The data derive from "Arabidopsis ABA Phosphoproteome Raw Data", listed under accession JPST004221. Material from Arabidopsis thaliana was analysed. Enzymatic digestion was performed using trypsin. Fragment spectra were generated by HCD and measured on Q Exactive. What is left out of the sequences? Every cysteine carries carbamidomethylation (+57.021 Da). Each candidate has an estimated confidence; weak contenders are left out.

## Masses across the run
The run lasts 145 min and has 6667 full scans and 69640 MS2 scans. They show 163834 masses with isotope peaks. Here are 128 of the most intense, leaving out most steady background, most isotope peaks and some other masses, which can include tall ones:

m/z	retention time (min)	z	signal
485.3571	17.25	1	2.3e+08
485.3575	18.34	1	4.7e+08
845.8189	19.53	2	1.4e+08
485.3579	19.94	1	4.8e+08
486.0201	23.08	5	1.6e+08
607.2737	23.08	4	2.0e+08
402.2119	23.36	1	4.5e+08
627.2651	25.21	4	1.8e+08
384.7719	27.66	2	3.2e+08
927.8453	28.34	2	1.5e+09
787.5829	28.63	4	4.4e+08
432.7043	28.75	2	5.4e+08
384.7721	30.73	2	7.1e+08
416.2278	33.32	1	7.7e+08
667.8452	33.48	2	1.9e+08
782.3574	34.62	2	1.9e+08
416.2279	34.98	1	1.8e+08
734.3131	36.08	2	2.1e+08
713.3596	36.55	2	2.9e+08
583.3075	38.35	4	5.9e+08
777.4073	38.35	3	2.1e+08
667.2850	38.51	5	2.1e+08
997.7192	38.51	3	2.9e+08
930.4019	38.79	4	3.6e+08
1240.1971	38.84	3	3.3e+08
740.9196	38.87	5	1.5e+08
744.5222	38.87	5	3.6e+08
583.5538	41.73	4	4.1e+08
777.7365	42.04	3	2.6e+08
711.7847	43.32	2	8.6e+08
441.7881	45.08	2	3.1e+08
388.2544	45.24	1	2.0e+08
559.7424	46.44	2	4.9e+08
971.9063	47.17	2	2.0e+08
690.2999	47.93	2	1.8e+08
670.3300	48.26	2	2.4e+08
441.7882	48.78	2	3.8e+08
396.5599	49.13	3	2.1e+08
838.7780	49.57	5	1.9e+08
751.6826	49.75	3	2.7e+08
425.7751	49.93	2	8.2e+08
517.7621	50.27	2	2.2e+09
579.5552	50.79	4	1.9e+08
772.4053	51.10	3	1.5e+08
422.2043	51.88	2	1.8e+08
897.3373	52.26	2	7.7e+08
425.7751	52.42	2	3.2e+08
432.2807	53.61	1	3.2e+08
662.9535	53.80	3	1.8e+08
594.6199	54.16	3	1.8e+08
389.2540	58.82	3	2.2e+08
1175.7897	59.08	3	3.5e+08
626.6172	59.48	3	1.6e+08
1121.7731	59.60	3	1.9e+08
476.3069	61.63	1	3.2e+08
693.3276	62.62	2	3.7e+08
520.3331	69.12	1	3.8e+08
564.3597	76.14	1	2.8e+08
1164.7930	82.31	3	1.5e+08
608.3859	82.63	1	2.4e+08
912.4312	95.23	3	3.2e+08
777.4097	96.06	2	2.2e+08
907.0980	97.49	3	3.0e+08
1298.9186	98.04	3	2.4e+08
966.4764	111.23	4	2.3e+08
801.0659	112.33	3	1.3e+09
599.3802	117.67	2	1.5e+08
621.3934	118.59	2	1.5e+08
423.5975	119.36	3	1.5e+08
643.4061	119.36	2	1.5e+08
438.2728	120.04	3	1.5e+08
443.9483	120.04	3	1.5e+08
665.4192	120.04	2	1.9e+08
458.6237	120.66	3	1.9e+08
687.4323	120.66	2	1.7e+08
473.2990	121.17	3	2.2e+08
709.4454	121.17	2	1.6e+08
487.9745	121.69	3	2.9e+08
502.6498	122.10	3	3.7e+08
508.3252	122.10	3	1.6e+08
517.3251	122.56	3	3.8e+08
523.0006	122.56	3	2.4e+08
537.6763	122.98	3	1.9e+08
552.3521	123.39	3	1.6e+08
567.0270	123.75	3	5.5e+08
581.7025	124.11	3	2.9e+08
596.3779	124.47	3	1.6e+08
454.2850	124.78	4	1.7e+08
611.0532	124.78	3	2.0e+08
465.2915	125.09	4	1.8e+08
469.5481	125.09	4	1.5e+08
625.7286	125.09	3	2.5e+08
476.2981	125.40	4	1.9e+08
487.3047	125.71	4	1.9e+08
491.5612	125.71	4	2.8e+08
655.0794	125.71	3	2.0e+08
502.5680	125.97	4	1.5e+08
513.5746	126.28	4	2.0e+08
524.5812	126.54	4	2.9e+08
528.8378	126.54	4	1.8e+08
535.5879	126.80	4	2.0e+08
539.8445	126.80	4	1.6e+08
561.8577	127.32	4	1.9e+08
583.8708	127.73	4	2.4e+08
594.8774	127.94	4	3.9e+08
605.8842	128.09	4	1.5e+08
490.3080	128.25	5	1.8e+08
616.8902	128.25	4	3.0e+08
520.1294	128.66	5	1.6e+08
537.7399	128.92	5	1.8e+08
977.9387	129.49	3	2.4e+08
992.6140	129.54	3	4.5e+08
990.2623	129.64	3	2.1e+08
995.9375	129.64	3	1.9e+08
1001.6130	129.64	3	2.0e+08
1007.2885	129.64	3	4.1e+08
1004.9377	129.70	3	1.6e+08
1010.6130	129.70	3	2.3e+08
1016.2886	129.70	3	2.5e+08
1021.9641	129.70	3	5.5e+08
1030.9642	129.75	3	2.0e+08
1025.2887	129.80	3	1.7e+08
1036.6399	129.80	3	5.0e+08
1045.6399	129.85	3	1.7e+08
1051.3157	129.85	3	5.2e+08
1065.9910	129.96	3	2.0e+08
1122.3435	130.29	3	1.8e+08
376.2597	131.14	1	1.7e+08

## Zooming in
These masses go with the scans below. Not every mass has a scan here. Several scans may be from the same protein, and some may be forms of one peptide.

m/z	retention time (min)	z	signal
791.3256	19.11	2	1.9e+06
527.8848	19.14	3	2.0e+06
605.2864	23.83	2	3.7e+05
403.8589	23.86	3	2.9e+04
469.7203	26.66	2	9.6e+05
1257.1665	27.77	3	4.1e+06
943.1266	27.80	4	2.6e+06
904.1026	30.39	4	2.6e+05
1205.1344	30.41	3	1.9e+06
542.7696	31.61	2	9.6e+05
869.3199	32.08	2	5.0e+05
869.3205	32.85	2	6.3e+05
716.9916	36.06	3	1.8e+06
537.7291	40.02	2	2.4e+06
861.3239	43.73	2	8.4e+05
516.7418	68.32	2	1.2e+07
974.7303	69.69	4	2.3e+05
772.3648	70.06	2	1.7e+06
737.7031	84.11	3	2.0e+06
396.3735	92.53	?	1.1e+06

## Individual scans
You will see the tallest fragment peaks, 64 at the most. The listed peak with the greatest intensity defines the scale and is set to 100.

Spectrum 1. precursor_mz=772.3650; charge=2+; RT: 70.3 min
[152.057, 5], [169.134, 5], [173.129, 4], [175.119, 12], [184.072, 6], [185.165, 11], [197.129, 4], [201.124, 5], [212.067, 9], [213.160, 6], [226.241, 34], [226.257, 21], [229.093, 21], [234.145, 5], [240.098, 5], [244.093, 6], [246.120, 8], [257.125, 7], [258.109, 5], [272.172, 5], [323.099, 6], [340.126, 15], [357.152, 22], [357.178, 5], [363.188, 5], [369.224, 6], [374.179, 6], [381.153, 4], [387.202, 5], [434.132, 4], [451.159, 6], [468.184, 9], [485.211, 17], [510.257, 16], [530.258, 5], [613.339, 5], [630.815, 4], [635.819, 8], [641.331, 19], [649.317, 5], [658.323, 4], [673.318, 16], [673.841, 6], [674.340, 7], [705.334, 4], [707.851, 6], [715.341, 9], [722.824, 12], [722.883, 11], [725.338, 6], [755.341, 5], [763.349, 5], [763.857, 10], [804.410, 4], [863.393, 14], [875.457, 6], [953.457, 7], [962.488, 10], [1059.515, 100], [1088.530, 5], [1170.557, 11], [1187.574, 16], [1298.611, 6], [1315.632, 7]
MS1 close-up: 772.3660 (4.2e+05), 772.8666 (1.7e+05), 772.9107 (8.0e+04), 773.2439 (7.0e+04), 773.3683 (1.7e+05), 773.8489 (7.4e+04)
Suggested sequence: NNQQPVW[Trp->Kynurenin]YFTDK (prob. 90%)
Ion assignments: internal PV-28 169.134, internal PV 197.129, b_2-17 212.067, b_2 229.093, internal QQ 257.125, b_3-17 340.126, b_3 357.152, y_3 363.188, internal PVW[Trp->Kynurenin] 387.202, b_4-17 468.184, b_4 485.211, y_4 510.257, y_8^2 530.258, y_10-18^2 649.317, y_10^2 658.323, y_5 673.318, y_11^2 715.341, precursor-17^2 763.857, y_6 863.393, y_8 1059.515, y_9-17 1170.557, y_9 1187.574, y_10-17 1298.611, y_10 1315.632

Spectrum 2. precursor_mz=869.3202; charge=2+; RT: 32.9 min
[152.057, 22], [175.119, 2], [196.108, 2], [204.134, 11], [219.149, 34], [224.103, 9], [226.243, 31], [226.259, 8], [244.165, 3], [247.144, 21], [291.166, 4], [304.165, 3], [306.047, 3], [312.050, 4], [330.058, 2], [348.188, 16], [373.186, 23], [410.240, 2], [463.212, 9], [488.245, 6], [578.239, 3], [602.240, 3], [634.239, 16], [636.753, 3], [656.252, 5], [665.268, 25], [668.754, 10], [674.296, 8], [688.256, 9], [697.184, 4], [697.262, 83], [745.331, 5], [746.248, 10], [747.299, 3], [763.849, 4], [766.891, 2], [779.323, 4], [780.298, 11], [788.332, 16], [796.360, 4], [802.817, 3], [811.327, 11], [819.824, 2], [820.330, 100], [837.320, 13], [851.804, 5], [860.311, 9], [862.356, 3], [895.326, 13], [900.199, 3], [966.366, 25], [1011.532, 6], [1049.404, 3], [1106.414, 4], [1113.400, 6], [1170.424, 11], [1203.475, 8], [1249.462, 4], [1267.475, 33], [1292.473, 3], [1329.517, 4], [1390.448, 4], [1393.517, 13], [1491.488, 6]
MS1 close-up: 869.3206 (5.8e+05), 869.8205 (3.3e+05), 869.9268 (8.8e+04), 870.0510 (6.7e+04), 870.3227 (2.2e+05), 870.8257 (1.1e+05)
Suggested sequence: FVGS[Phospho]PGM[Oxidation]ADDSDDGSGK (prob. 99%)
Ion assignments: y_2 204.134, a_2 219.149, b_2 247.144, y_3 291.166, b_3 304.165, y_4 348.188, b_4-98 373.186, y_5 463.212, y_6 578.239, y_13-64^2 602.240, y_13^2 634.239, y_7 665.268, y_14-98^2 668.754, b_7-98 674.296, y_15-98^2 697.262, b_8-98 745.331, y_15^2 746.248, y_8 780.298, precursor-98^2 820.330, precursor-64^2 837.320, precursor-18^2 860.311, y_9 895.326, y_10 966.366, y_11-64 1049.404, y_12-64 1106.414, y_11 1113.400, y_12 1170.424, y_13-64 1203.475, y_13-18 1249.462, y_13 1267.475, b_13-98 1292.473, b_13 1390.448, y_15-98 1393.517, y_15 1491.488

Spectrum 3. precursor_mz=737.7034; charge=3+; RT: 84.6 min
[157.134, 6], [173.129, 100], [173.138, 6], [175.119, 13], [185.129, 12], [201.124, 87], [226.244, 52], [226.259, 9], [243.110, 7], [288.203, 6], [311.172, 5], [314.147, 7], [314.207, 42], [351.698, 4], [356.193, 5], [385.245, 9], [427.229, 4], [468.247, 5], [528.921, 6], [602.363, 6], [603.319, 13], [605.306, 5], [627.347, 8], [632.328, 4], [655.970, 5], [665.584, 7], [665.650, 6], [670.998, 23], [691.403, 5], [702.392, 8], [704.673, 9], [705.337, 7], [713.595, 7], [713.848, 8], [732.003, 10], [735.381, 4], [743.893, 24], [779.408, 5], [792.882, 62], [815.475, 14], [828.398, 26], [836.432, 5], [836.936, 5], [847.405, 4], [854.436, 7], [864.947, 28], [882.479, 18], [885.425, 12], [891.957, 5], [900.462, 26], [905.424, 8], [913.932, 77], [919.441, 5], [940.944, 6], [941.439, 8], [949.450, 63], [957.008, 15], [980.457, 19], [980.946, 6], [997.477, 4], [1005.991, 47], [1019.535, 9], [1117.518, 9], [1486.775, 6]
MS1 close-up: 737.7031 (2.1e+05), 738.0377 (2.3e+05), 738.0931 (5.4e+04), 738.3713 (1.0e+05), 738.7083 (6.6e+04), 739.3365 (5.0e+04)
Suggested sequence: SILAGNAPELQHPNS[Phospho]NSILR (prob. 95%)
Ion assignments: internal LA-28 157.134, a_2 173.129, y_1 175.119, internal LA 185.129, b_2 201.124, internal AGN 243.110, y_2 288.203, internal AGNA 314.147, b_3 314.207, internal LAGN 356.193, b_4 385.245, internal PELQ 468.247, y_5 602.363, internal PELQH 605.306, b_7 627.347, y_18^3 670.998, y_13-98^2 743.893, y_14-98^2 779.408, y_13^2 792.882, y_14^2 828.398, y_15-98^2 836.432, y_15-98^2 13C 836.936, y_16-98^2 864.947, y_8-98 882.479, y_15^2 885.425, y_17-98^2 900.462, y_16-17^2 905.424, y_16^2 913.932, y_17-17^2 940.944, y_17-17^2 13C 941.439, y_17^2 949.450, y_18-98^2 957.008, y_8 980.457, y_18-17^2 997.477, y_18^2 1005.991, y_9-98 1019.535, y_9 1117.518, y_13-98 1486.775

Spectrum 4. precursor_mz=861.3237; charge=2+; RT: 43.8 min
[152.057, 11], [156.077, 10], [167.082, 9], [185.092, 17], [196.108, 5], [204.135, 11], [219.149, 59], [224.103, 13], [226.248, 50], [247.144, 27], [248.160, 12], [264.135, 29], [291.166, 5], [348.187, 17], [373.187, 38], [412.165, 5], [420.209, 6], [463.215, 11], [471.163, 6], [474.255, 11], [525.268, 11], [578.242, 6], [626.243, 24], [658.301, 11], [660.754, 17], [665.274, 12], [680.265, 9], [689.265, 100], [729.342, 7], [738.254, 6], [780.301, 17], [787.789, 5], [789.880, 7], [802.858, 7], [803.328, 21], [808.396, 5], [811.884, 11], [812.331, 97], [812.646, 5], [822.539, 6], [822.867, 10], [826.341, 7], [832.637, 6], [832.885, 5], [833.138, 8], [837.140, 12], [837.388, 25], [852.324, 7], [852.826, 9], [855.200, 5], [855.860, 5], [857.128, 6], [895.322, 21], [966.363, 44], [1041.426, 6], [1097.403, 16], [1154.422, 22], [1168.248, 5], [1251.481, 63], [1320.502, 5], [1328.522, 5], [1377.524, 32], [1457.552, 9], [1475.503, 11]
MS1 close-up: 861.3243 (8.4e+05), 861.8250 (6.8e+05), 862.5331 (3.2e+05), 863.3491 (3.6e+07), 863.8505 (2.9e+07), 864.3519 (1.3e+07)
Relative to scan 2, this peptide measures about 15.99 Da lighter. Recurring here: that scan's y_3, y_4, y_5, y_6, y_7, y_8, y_9 and y_10. Shifted by that mass, divided by the ion's charge: that scan's y_11 to 1097.403, y_12 to 1154.422, y_13 to 1251.481, y_13^2 to 626.243, y_15 to 1475.503.
Suggested sequence: FVGS[Phospho]PGMADDSDDGSGK (prob. 99%)
Ion assignments: y_2 204.135, a_2 219.149, b_2 247.144, y_3 291.166, y_4 348.187, b_4-98 373.187, y_5 463.215, b_4 471.163, y_6 578.242, y_13^2 626.243, b_7-98 658.301, y_14-98^2 660.754, y_7 665.274, y_15-98^2 689.265, b_8-98 729.342, y_15^2 738.254, y_8 780.301, y_16^2 787.789, precursor-98^2 812.331, precursor-18^2 852.324, precursor-18^2 13C 852.826, y_9 895.322, y_10 966.363, y_11 1097.403, y_12 1154.422, y_13 1251.481, y_14-98 1320.502, y_15-98 1377.524, y_15 1475.503

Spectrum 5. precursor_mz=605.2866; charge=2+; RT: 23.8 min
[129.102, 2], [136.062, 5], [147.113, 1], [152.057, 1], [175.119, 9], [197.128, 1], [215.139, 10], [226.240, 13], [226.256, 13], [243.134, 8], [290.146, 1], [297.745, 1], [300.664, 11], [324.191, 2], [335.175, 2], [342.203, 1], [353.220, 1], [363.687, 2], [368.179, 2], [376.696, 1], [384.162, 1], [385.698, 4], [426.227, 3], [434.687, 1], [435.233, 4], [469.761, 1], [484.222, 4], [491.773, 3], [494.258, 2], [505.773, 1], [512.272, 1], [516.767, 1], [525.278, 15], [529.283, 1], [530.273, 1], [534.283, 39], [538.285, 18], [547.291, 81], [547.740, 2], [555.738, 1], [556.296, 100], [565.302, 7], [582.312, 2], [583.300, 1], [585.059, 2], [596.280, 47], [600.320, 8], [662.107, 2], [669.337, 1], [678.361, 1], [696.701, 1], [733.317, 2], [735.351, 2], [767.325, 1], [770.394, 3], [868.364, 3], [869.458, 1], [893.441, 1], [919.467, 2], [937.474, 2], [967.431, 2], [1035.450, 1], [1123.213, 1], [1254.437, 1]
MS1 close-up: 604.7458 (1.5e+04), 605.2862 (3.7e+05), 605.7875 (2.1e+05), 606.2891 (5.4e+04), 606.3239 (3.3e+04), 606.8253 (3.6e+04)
Suggested sequence: EIVTS[Phospho]PGRDR (prob. 99%)
Ion assignments: y_1 175.119, a_2 215.139, b_2 243.134, y_2 290.146, y_5^2 300.664, b_3-18 324.191, y_6-98^2 335.175, b_3 342.203, y_6^2 384.162, y_7-98^2 385.698, y_7^2 434.687, y_8-98^2 435.233, y_8^2 484.222, y_9-98^2 491.773, b_5-98 512.272, precursor-98^2 556.296, y_5-18 582.312, y_5-17 583.300, precursor-18^2 596.280, y_5 600.320, y_6-98 669.337, y_6 767.325, y_7-98 770.394, y_7 868.364, y_8-98 869.458, b_9-98 937.474, y_8 967.431, b_9 1035.450

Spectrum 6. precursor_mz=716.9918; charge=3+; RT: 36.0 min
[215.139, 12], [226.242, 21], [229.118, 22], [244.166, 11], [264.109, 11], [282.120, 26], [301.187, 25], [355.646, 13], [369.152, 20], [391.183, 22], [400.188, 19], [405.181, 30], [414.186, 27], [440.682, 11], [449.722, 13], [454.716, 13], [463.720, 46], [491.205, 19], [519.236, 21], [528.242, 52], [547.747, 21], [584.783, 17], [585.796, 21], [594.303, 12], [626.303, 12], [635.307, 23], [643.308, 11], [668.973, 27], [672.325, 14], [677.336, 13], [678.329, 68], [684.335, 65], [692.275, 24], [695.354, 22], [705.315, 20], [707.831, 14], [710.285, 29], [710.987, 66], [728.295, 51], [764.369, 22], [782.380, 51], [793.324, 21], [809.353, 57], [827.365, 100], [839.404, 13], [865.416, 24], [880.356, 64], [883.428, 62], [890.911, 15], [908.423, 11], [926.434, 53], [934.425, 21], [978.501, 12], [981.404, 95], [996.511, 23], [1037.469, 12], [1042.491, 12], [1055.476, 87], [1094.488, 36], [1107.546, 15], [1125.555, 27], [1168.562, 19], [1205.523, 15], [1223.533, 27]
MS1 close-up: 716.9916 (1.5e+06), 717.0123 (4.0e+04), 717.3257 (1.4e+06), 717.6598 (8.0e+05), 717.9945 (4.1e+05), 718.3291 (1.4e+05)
Suggested sequence: GSHSGTGGSVVELTSTSS[Phospho]HGPK (prob. 60%); alternatively GSHSGTGGSVVELTSTS[Phospho]SHGPK (prob. 35%)
Ion assignments for the first candidate: internal LT 215.139, internal VE 229.118, y_2 244.166, b_3 282.120, y_3 301.187, b_9-18^2 355.646, b_4 369.152, b_10-18^2 405.181, b_10^2 414.186, y_8^2 440.682, b_11-18^2 454.716, b_11^2 463.720, y_9^2 491.205, b_12-18^2 519.236, b_12^2 528.242, y_10^2 547.747, b_13^2 584.783, y_6-98 594.303, b_14-18^2 626.303, b_14^2 635.307, y_20^3 668.973, precursor-98^3 684.335, y_6 692.275, y_7-98 695.354, b_9-18 710.285, precursor-18^3 710.987, b_9 728.295, y_8-98 782.380, y_7 793.324, b_10-18 809.353, b_10 827.365, y_8 880.356, y_9-98 883.428, y_18^2 890.911, b_11-18 908.423, b_11 926.434, y_19^2 934.425, y_9 981.404, y_10-98 996.511, b_12-18 1037.469, b_12 1055.476, y_10 1094.488, y_11-98 1125.555, b_13 1168.562, y_11-18 1205.523, y_11 1223.533

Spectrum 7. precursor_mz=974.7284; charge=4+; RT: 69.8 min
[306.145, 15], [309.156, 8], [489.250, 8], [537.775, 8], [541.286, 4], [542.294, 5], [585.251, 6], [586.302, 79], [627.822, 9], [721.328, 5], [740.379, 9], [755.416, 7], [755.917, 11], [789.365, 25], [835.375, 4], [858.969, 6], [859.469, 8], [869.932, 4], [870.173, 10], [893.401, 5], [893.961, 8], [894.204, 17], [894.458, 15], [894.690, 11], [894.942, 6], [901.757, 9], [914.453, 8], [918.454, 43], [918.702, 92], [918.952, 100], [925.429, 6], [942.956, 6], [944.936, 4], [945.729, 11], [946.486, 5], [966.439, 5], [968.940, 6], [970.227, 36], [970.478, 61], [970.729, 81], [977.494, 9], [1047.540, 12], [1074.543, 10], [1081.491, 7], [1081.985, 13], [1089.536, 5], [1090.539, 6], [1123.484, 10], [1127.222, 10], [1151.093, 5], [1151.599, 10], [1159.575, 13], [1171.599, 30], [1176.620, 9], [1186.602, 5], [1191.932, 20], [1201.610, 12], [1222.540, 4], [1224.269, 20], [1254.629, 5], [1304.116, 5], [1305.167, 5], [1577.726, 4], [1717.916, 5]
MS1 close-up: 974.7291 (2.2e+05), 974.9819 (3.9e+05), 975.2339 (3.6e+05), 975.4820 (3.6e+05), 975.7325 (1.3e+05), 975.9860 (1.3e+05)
Suggested sequence: QPPPPPPRPQTPPTFVPEETQPQT[Phospho]PPPPNQHQTR (prob. 90%)
Ion assignments: b_3-17 306.145, internal PPN 309.156, y_8^2 489.250, y_9^2 537.775, y_4 541.286, internal PPTFV 542.294, internal PEETQ 585.251, y_10^2 586.302, y_11-98^2 627.822, y_18^3 721.328, y_13-98^2 740.379, y_13^2 789.365, b_16-18^2 858.969, b_16-17^2 859.469, y_23^3 901.757, y_32^4 918.454, y_32^4 13C 918.702, y_32^4 13C2 918.952, precursor-18^4 970.227, precursor-17^4 970.478, precursor-17^4 13C 970.729, y_8 977.494, y_9 1074.543, y_18^2 1081.491, y_18^2 13C 1081.985, y_29^3 1127.222, b_21-18^2 1151.093, b_21-18^2 13C 1151.599, y_30^3 1159.575, y_10 1171.599, b_11-17 1176.620, y_32^3 1224.269, y_11-98 1254.629, y_13 1577.726, b_16-17 1717.916

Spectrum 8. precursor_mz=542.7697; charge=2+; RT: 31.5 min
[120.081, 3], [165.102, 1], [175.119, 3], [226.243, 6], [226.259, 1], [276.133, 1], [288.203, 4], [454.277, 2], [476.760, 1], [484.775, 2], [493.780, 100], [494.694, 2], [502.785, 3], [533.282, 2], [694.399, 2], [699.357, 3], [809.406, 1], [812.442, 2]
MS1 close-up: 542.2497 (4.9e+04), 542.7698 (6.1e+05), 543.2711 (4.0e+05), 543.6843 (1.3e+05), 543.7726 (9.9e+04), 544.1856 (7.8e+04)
Suggested sequence: FQTRPS[Phospho]IR (prob. 98%)
Ion assignments: immonium F 120.081, y_1 175.119, b_2 276.133, y_2 288.203, y_4-98 454.277, precursor-98^2 493.780, b_4 533.282, b_6-98 699.357, y_6 809.406, b_7-98 812.442

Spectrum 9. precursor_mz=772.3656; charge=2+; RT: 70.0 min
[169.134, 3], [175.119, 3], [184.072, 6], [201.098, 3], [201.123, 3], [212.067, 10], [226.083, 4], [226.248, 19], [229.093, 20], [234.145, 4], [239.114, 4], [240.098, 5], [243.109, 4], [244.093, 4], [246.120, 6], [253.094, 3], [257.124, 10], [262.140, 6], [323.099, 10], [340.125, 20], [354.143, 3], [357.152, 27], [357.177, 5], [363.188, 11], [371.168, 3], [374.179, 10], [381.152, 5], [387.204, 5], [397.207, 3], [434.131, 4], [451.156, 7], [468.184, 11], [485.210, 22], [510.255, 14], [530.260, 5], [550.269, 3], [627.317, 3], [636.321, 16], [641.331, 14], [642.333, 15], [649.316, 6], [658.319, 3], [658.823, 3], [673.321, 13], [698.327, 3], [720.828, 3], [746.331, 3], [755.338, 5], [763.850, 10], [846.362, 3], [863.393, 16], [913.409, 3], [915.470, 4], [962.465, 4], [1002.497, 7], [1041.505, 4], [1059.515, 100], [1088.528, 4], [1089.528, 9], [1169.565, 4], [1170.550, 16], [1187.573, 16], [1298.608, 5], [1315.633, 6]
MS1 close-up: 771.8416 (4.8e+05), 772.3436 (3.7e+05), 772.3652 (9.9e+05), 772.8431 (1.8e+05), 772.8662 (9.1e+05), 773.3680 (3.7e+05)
The same precursor as scan 1 and at about the same time. Recurring here: that scan's y_4, y_5, y_6, y_8, y_8^2, y_9, y_10 and y_10^2.
Suggested sequence: NNQQPVW[Trp->Kynurenin]YFTDK (prob. 90%)
Ion assignments: a_2 201.098, b_2-17 212.067, b_2 229.093, internal NQ 243.109, internal QQ 257.124, y_2 262.140, b_3-17 340.125, internal W[Trp->Kynurenin]Y 354.143, b_3 357.152, y_3 363.188, internal NQQ 371.168, internal PVW[Trp->Kynurenin] 387.204, b_4-17 468.184, b_4 485.210, y_4 510.255, y_8^2 530.260, internal PVW[Trp->Kynurenin]Y 550.269, y_10-18^2 649.316, y_10^2 658.319, y_10^2 13C 658.823, y_5 673.321, precursor-17^2 763.850, y_6-17 846.362, y_6 863.393, y_7 962.465, y_8-18 1041.505, y_8 1059.515, y_9-18 1169.565, y_9-17 1170.550, y_9 1187.573, y_10-17 1298.608, y_10 1315.633

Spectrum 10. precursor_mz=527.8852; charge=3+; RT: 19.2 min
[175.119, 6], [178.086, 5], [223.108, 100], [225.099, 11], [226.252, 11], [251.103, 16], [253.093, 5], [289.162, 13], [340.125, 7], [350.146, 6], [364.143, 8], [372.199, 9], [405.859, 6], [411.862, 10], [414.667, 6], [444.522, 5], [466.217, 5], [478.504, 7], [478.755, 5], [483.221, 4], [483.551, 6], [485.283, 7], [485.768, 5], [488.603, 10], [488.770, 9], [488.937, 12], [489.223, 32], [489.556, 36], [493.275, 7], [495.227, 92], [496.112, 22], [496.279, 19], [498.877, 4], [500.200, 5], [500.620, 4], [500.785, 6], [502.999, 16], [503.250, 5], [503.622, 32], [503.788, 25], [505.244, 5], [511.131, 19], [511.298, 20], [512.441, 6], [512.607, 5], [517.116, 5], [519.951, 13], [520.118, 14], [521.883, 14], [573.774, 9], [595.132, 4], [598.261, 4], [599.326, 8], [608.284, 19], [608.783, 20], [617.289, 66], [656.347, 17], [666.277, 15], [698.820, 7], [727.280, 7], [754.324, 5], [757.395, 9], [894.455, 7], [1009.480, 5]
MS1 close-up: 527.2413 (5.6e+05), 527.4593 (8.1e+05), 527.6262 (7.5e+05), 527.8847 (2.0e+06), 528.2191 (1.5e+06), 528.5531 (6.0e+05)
Suggested sequence: SYSHDHTGNLT[Phospho]NR (prob. 99%)
Ion assignments: y_1 175.119, a_2 223.108, internal SH 225.099, b_2 251.103, internal HD 253.093, y_2 289.162, internal SHD 340.125, b_6^2 364.143, y_3-98 372.199, b_7^2 414.667, y_11^3 444.522, y_4-98 485.283, precursor-98^3 495.227, y_12^3 498.877, b_9^2 500.200, y_9-98^2 505.244, precursor-18^3 521.883, y_10-98^2 573.774, b_11-98^2 598.261, y_5-98 599.326, y_11-98^2 617.289, y_6-98 656.347, y_11^2 666.277, y_12-98^2 698.820, b_6 727.280, y_6 754.324, y_7-98 757.395, y_8-98 894.455, y_9-98 1009.480

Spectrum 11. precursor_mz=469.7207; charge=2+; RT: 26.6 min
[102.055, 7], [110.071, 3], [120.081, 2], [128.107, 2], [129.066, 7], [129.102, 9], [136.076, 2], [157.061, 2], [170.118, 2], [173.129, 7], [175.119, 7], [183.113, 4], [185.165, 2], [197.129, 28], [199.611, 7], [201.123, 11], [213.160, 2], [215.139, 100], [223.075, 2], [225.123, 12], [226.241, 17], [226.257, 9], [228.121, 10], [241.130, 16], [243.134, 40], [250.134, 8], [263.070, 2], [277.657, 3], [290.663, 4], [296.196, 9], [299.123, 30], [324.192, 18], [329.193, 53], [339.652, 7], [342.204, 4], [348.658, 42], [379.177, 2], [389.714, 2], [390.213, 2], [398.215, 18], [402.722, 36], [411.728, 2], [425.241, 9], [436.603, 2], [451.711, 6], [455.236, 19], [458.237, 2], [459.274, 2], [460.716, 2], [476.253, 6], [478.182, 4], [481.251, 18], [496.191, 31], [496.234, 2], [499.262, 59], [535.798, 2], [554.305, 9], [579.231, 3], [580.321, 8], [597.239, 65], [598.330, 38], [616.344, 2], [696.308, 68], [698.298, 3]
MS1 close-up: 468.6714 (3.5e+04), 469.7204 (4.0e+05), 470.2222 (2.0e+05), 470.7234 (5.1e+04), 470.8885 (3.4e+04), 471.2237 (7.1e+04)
Compared with scan 5, the neutral mass is about 271.13 Da lighter. Recurring here: that scan's b_2, b_3 and y_1. Moved by the same mass, divided by the ion's charge: scan 5's y_5 to 329.193 (y_3 here), y_6 to 496.191 (y_4 here), y_7 to 597.239 (y_5 here), y_7^2 to 299.123 (y_5^2 here), y_8 to 696.308 (y_6 here).
Suggested sequence: EIVTS[Phospho]PGR (prob. 99%)
Ion assignments: a_1 102.055, internal VT-28 173.129, y_1 175.119, internal VT-18 183.113, internal IV-28 185.165, y_4-98^2 199.611, internal VT 201.123, internal IV 213.160, a_2 215.139, b_2-18 225.123, b_2 243.134, y_5-98^2 250.134, y_5^2 299.123, b_3-18 324.192, y_3 329.193, y_6-18^2 339.652, b_3 342.204, y_6^2 348.658, y_4-98 398.215, b_4-18 425.241, precursor-18^2 460.716, y_4-18 478.182, y_4 496.191, y_5-98 499.262, y_5-18 579.231, y_5 597.239, y_6-98 598.330, y_6 696.308

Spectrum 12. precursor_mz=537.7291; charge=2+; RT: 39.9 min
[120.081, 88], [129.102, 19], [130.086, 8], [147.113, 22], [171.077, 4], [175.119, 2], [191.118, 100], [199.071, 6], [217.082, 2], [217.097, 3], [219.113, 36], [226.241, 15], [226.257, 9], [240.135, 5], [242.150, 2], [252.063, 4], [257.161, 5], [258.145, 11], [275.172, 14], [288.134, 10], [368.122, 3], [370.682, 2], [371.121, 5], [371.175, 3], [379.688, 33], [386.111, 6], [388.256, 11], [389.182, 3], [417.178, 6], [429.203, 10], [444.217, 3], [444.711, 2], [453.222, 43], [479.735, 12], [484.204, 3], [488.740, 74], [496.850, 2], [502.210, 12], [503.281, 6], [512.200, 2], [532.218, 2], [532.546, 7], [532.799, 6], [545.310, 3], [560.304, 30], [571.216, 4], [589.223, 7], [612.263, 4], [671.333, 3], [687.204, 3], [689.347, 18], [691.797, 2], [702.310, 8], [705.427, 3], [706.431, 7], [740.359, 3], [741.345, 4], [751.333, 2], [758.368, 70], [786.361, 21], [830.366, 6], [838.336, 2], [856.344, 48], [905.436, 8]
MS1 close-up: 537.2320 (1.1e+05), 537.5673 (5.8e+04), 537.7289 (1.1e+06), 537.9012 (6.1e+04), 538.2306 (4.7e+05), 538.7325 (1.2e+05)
Suggested sequence: AFS[Phospho]EGDIQK (prob. 99%)
Ion assignments: immonium F 120.081, y_1-18 129.102, y_1-17 130.086, y_1 147.113, a_2 191.118, b_2 219.113, internal IQ 242.150, y_2-18 257.161, y_2-17 258.145, y_2 275.172, b_3-98 288.134, y_7-98^2 379.688, b_3 386.111, y_3 388.256, b_4-98 417.178, y_8-98^2 453.222, precursor-98^2 488.740, y_8^2 502.210, y_4 503.281, y_5 560.304, b_6-98 589.223, y_6-18 671.333, b_6 687.204, y_6 689.347, b_7-98 702.310, y_7-98 758.368, b_8-98 830.366, y_7-18 838.336, y_7 856.344, y_8-98 905.436

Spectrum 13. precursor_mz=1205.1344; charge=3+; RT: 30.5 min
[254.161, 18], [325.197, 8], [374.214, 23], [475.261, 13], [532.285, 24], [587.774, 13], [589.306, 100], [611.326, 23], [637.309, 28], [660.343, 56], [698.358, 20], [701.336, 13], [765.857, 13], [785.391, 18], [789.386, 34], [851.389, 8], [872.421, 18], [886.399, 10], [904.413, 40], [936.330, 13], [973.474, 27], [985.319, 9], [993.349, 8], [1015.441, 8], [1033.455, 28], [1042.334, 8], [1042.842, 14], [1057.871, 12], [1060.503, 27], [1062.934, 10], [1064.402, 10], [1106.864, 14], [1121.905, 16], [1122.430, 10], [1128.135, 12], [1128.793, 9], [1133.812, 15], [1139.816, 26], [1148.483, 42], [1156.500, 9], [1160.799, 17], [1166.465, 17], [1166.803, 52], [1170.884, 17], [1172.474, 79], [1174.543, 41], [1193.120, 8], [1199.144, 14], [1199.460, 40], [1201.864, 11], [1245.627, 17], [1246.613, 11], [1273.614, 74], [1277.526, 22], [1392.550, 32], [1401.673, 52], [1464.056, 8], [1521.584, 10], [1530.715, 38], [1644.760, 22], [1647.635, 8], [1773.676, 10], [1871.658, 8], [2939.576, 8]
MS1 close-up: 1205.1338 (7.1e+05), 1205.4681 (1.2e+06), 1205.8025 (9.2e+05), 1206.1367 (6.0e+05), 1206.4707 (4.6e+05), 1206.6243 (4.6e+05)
Suggested sequence: RPAASGASSSTSNVQENGS[Phospho]GS[Phospho]EDEDEDEAGGTQAR (prob. 99%)
Ion assignments: b_2 254.161, b_3 325.197, y_3 374.214, y_4 475.261, y_5 532.285, b_13^2 587.774, y_6 589.306, b_7 611.326, b_14^2 637.309, y_7 660.343, b_8 698.358, b_15^2 701.336, b_16^2 765.857, b_9 785.391, y_8 789.386, b_18^2 851.389, b_10 872.421, y_9-18 886.399, y_9 904.413, y_18-98^2 936.330, b_11 973.474, y_18^2 985.319, y_19-98^2 993.349, y_10-18 1015.441, y_10 1033.455, y_19^2 1042.334, y_19^2 13C 1042.842, y_20-98^2 1057.871, b_12 1060.503, y_20^2 1106.864, y_21-98^2 1121.905, y_11 1148.483, y_21^2 1170.884, precursor-98^3 1172.474, b_13 1174.543, precursor-17^3 1199.460, b_14 1273.614, y_12 1277.526, y_13 1392.550, b_15 1401.673, b_29-98^2 1464.056, y_14 1521.584, b_16 1530.715, b_17 1644.760, y_16-98 1647.635, y_18-98 1871.658

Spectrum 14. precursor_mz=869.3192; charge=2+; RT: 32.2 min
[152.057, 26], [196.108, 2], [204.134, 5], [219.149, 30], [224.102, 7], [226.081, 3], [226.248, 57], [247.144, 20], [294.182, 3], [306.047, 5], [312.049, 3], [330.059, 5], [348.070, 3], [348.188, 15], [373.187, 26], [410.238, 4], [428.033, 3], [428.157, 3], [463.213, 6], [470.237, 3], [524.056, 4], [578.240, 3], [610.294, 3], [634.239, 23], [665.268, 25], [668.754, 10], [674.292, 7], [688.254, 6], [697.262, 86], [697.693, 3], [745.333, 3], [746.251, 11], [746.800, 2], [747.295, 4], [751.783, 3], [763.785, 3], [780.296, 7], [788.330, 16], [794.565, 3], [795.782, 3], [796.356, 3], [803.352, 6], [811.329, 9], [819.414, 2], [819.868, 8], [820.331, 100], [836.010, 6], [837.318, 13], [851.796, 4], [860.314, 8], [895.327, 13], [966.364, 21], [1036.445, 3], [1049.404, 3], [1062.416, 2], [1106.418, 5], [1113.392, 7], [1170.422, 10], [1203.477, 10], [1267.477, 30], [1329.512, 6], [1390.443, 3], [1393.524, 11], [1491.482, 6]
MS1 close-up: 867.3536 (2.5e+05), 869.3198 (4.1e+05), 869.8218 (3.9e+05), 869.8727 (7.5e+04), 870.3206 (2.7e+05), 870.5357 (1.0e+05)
The same precursor as scan 2. Shared peaks include that scan's y_9, y_10, y_11, y_12, y_13, y_13^2, y_15 and y_15^2.
Suggested sequence: FVGS[Phospho]PGM[Oxidation]ADDSDDGSGK (prob. 99%)
Ion assignments: y_2 204.134, a_2 219.149, b_2 247.144, y_4 348.188, b_4-98 373.187, y_5 463.213, b_5-98 470.237, y_6 578.240, y_13^2 634.239, y_7 665.268, y_14-98^2 668.754, b_7-98 674.292, y_15-98^2 697.262, b_8-98 745.333, y_15^2 746.251, y_16-98^2 746.800, y_16-98^2 13C 747.295, y_16-64^2 763.785, y_8 780.296, y_16^2 795.782, precursor-98^2 820.331, precursor-64^2 837.318, precursor-18^2 860.314, y_9 895.327, y_10 966.364, y_11-64 1049.404, b_11-98 1062.416, y_12-64 1106.418, y_11 1113.392, y_12 1170.422, y_13-64 1203.477, y_13 1267.477, b_13 1390.443, y_15-98 1393.524, y_15 1491.482

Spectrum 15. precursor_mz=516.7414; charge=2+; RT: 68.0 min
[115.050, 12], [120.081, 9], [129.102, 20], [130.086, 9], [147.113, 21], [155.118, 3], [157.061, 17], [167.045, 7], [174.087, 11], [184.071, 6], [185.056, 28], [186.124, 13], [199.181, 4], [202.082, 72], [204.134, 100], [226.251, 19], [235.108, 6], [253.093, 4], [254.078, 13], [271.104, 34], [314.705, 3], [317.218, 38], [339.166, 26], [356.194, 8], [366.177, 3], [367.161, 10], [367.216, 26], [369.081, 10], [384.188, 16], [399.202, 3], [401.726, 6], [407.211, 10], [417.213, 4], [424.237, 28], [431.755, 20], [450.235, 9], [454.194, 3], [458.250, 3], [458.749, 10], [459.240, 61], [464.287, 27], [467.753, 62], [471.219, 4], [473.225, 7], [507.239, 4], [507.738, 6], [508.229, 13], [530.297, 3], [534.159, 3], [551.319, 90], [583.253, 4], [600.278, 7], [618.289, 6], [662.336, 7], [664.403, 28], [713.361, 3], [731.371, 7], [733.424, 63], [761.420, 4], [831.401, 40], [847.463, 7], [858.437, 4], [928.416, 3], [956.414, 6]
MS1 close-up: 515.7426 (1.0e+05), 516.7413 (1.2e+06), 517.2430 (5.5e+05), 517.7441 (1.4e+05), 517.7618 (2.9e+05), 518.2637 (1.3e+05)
Suggested sequence: SNS[Phospho]LSFLGK (prob. 99%)
Ion assignments: immonium F 120.081, y_1-18 129.102, y_1-17 130.086, y_1 147.113, a_2 174.087, b_2-18 184.071, b_2-17 185.056, y_2-18 186.124, b_2 202.082, y_2 204.134, internal SF 235.108, b_3-98 271.104, y_3 317.218, y_7-98^2 367.216, b_3 369.081, b_4-98 384.188, y_8-98^2 424.237, y_4 464.287, precursor-98^2 467.753, b_5-98 471.219, y_8^2 473.225, precursor-18^2 507.738, precursor-17^2 508.229, y_5 551.319, b_6-98 618.289, y_6 664.403, b_7-98 731.371, y_7-98 733.424, y_7 831.401, y_8-98 847.463, y_8-17 928.416

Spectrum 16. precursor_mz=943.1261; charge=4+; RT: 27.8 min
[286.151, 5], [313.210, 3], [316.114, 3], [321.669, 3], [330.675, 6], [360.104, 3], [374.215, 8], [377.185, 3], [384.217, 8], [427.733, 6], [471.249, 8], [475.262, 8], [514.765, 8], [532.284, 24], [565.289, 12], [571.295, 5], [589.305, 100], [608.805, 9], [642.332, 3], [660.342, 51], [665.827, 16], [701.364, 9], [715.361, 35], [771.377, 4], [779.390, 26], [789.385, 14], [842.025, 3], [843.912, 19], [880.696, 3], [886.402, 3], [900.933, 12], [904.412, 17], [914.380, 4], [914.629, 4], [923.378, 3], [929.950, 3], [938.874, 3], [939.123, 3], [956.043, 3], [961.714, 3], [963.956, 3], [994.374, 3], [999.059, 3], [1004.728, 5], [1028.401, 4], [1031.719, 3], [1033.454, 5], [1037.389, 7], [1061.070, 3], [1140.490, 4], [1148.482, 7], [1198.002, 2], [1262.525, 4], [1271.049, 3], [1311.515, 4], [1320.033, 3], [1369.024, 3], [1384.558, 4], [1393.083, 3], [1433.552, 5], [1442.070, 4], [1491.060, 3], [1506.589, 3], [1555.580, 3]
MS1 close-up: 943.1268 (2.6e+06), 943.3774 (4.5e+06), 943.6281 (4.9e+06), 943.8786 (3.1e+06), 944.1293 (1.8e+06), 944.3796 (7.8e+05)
Relative to scan 13, the neutral mass is about 156.09 Da heavier. Shared peaks include scan 13's y_4, y_5, y_6, y_7, y_8, y_9, y_10 and y_11. Shifted by that mass, divided by the ion's charge: scan 13's b_13^2 to 665.827 (b_14^2 here), b_14^2 to 715.361 (b_15^2 here), b_15^2 to 779.390 (b_16^2 here), b_16^2 to 843.912 (b_17^2 here).
Suggested sequence: RRPAASGASSSTSNVQENGS[Phospho]GS[Phospho]EDEDEDEAGGTQAR (prob. 99%)
Ion assignments: y_6-18^2 286.151, b_2 313.210, internal DEA 316.114, y_7-18^2 321.669, y_7^2 330.675, internal DED 360.104, y_3 374.215, b_8^2 384.217, b_9^2 427.733, b_10^2 471.249, y_4 475.262, b_11^2 514.765, y_5 532.284, b_12^2 565.289, y_6-18 571.295, y_6 589.305, b_13^2 608.805, y_7-18 642.332, y_7 660.342, b_14^2 665.827, b_15^2 715.361, y_8-18 771.377, b_16^2 779.390, y_8 789.385, b_17^2 843.912, y_9-18 886.402, b_18^2 900.933, y_9 904.412, precursor-17^4 938.874, precursor-17^4 13C 939.123, b_20-98^2 963.956, b_28^3 994.374, y_10 1033.454, b_29^3 1037.389, b_30^3 1061.070, b_23-98^2 1140.490, y_11 1148.482, b_24-98^2 1198.002, b_25-98^2 1262.525, b_25^2 1311.515, b_26-98^2 1320.033, b_26^2 1369.024, b_27-98^2 1384.558, b_27^2 1433.552, b_28-98^2 1442.070, b_28^2 1491.060, b_29-98^2 1506.589, b_29^2 1555.580

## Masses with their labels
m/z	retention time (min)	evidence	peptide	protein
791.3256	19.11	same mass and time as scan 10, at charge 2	SYSHDHTGNLT[Phospho]NR	CDKC-1 (or a close relative)
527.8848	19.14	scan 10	SYSHDHTGNLT[Phospho]NR	CDKC-1 (or a close relative)
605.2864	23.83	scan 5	EIVTS[Phospho]PGRDR	CDKC-1 (or a close relative)
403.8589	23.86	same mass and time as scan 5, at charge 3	EIVTS[Phospho]PGRDR	CDKC-1 (or a close relative)
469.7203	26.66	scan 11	EIVTS[Phospho]PGR	CDKC-1 (or a close relative)
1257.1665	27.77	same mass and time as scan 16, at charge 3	RRPAASGASSSTSNVQENGS[Phospho]GS[Phospho]EDEDEDEAGGTQAR	At4g27120
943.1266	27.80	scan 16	RRPAASGASSSTSNVQENGS[Phospho]GS[Phospho]EDEDEDEAGGTQAR	At4g27120
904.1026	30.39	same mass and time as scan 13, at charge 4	RPAASGASSSTSNVQENGS[Phospho]GS[Phospho]EDEDEDEAGGTQAR	At4g27120
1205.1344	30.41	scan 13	RPAASGASSSTSNVQENGS[Phospho]GS[Phospho]EDEDEDEAGGTQAR	At4g27120
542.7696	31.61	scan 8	FQTRPS[Phospho]IR	EIN4
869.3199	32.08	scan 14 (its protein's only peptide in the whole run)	FVGS[Phospho]PGM[Oxidation]ADDSDDGSGK	ICR4 (rests on one peptide)
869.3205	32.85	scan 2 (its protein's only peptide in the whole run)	FVGS[Phospho]PGM[Oxidation]ADDSDDGSGK	ICR4 (rests on one peptide)
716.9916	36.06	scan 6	GSHSGTGGSVVELTSTSS[Phospho]HGPK (site uncertain)	ABCG34
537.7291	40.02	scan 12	AFS[Phospho]EGDIQK	hypothetical protein (A0A654GAV7)
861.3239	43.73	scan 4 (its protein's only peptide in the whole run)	FVGS[Phospho]PGMADDSDDGSGK	ICR4 (rests on one peptide)
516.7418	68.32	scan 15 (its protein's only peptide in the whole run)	SNS[Phospho]LSFLGK	UBP8 (rests on one peptide)
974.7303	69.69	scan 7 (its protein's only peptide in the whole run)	QPPPPPPRPQTPPTFVPEETQPQT[Phospho]PPPPNQHQTR	MXE10.1 (rests on one peptide)
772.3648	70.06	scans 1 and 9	NNQQPVW[Trp->Kynurenin]YFTDK	BETAB-AD
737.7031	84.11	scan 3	SILAGNAPELQHPNS[Phospho]NSILR	EIN4
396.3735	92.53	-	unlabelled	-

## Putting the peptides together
- Scans 3 and 8: 2 peptides of Protein EIN4 (EIN4, Q9ZTP3). These scans cover residues 612-619 and 621-640 of its 766 residues.
- Scans 5, 10 and 11: 3 peptides of Cyclin-dependent kinase C-1 (CDKC-1, Q9LFT8). These scans cover residues 90-99 and 188-200 of its 505 residues. Each could also come from a close relative.
- Scans 13 and 16: 2 peptides of DDRGK domain-containing protein 1 (At4g27120, Q94C53). These scans cover residues 58-93 of its 298 residues.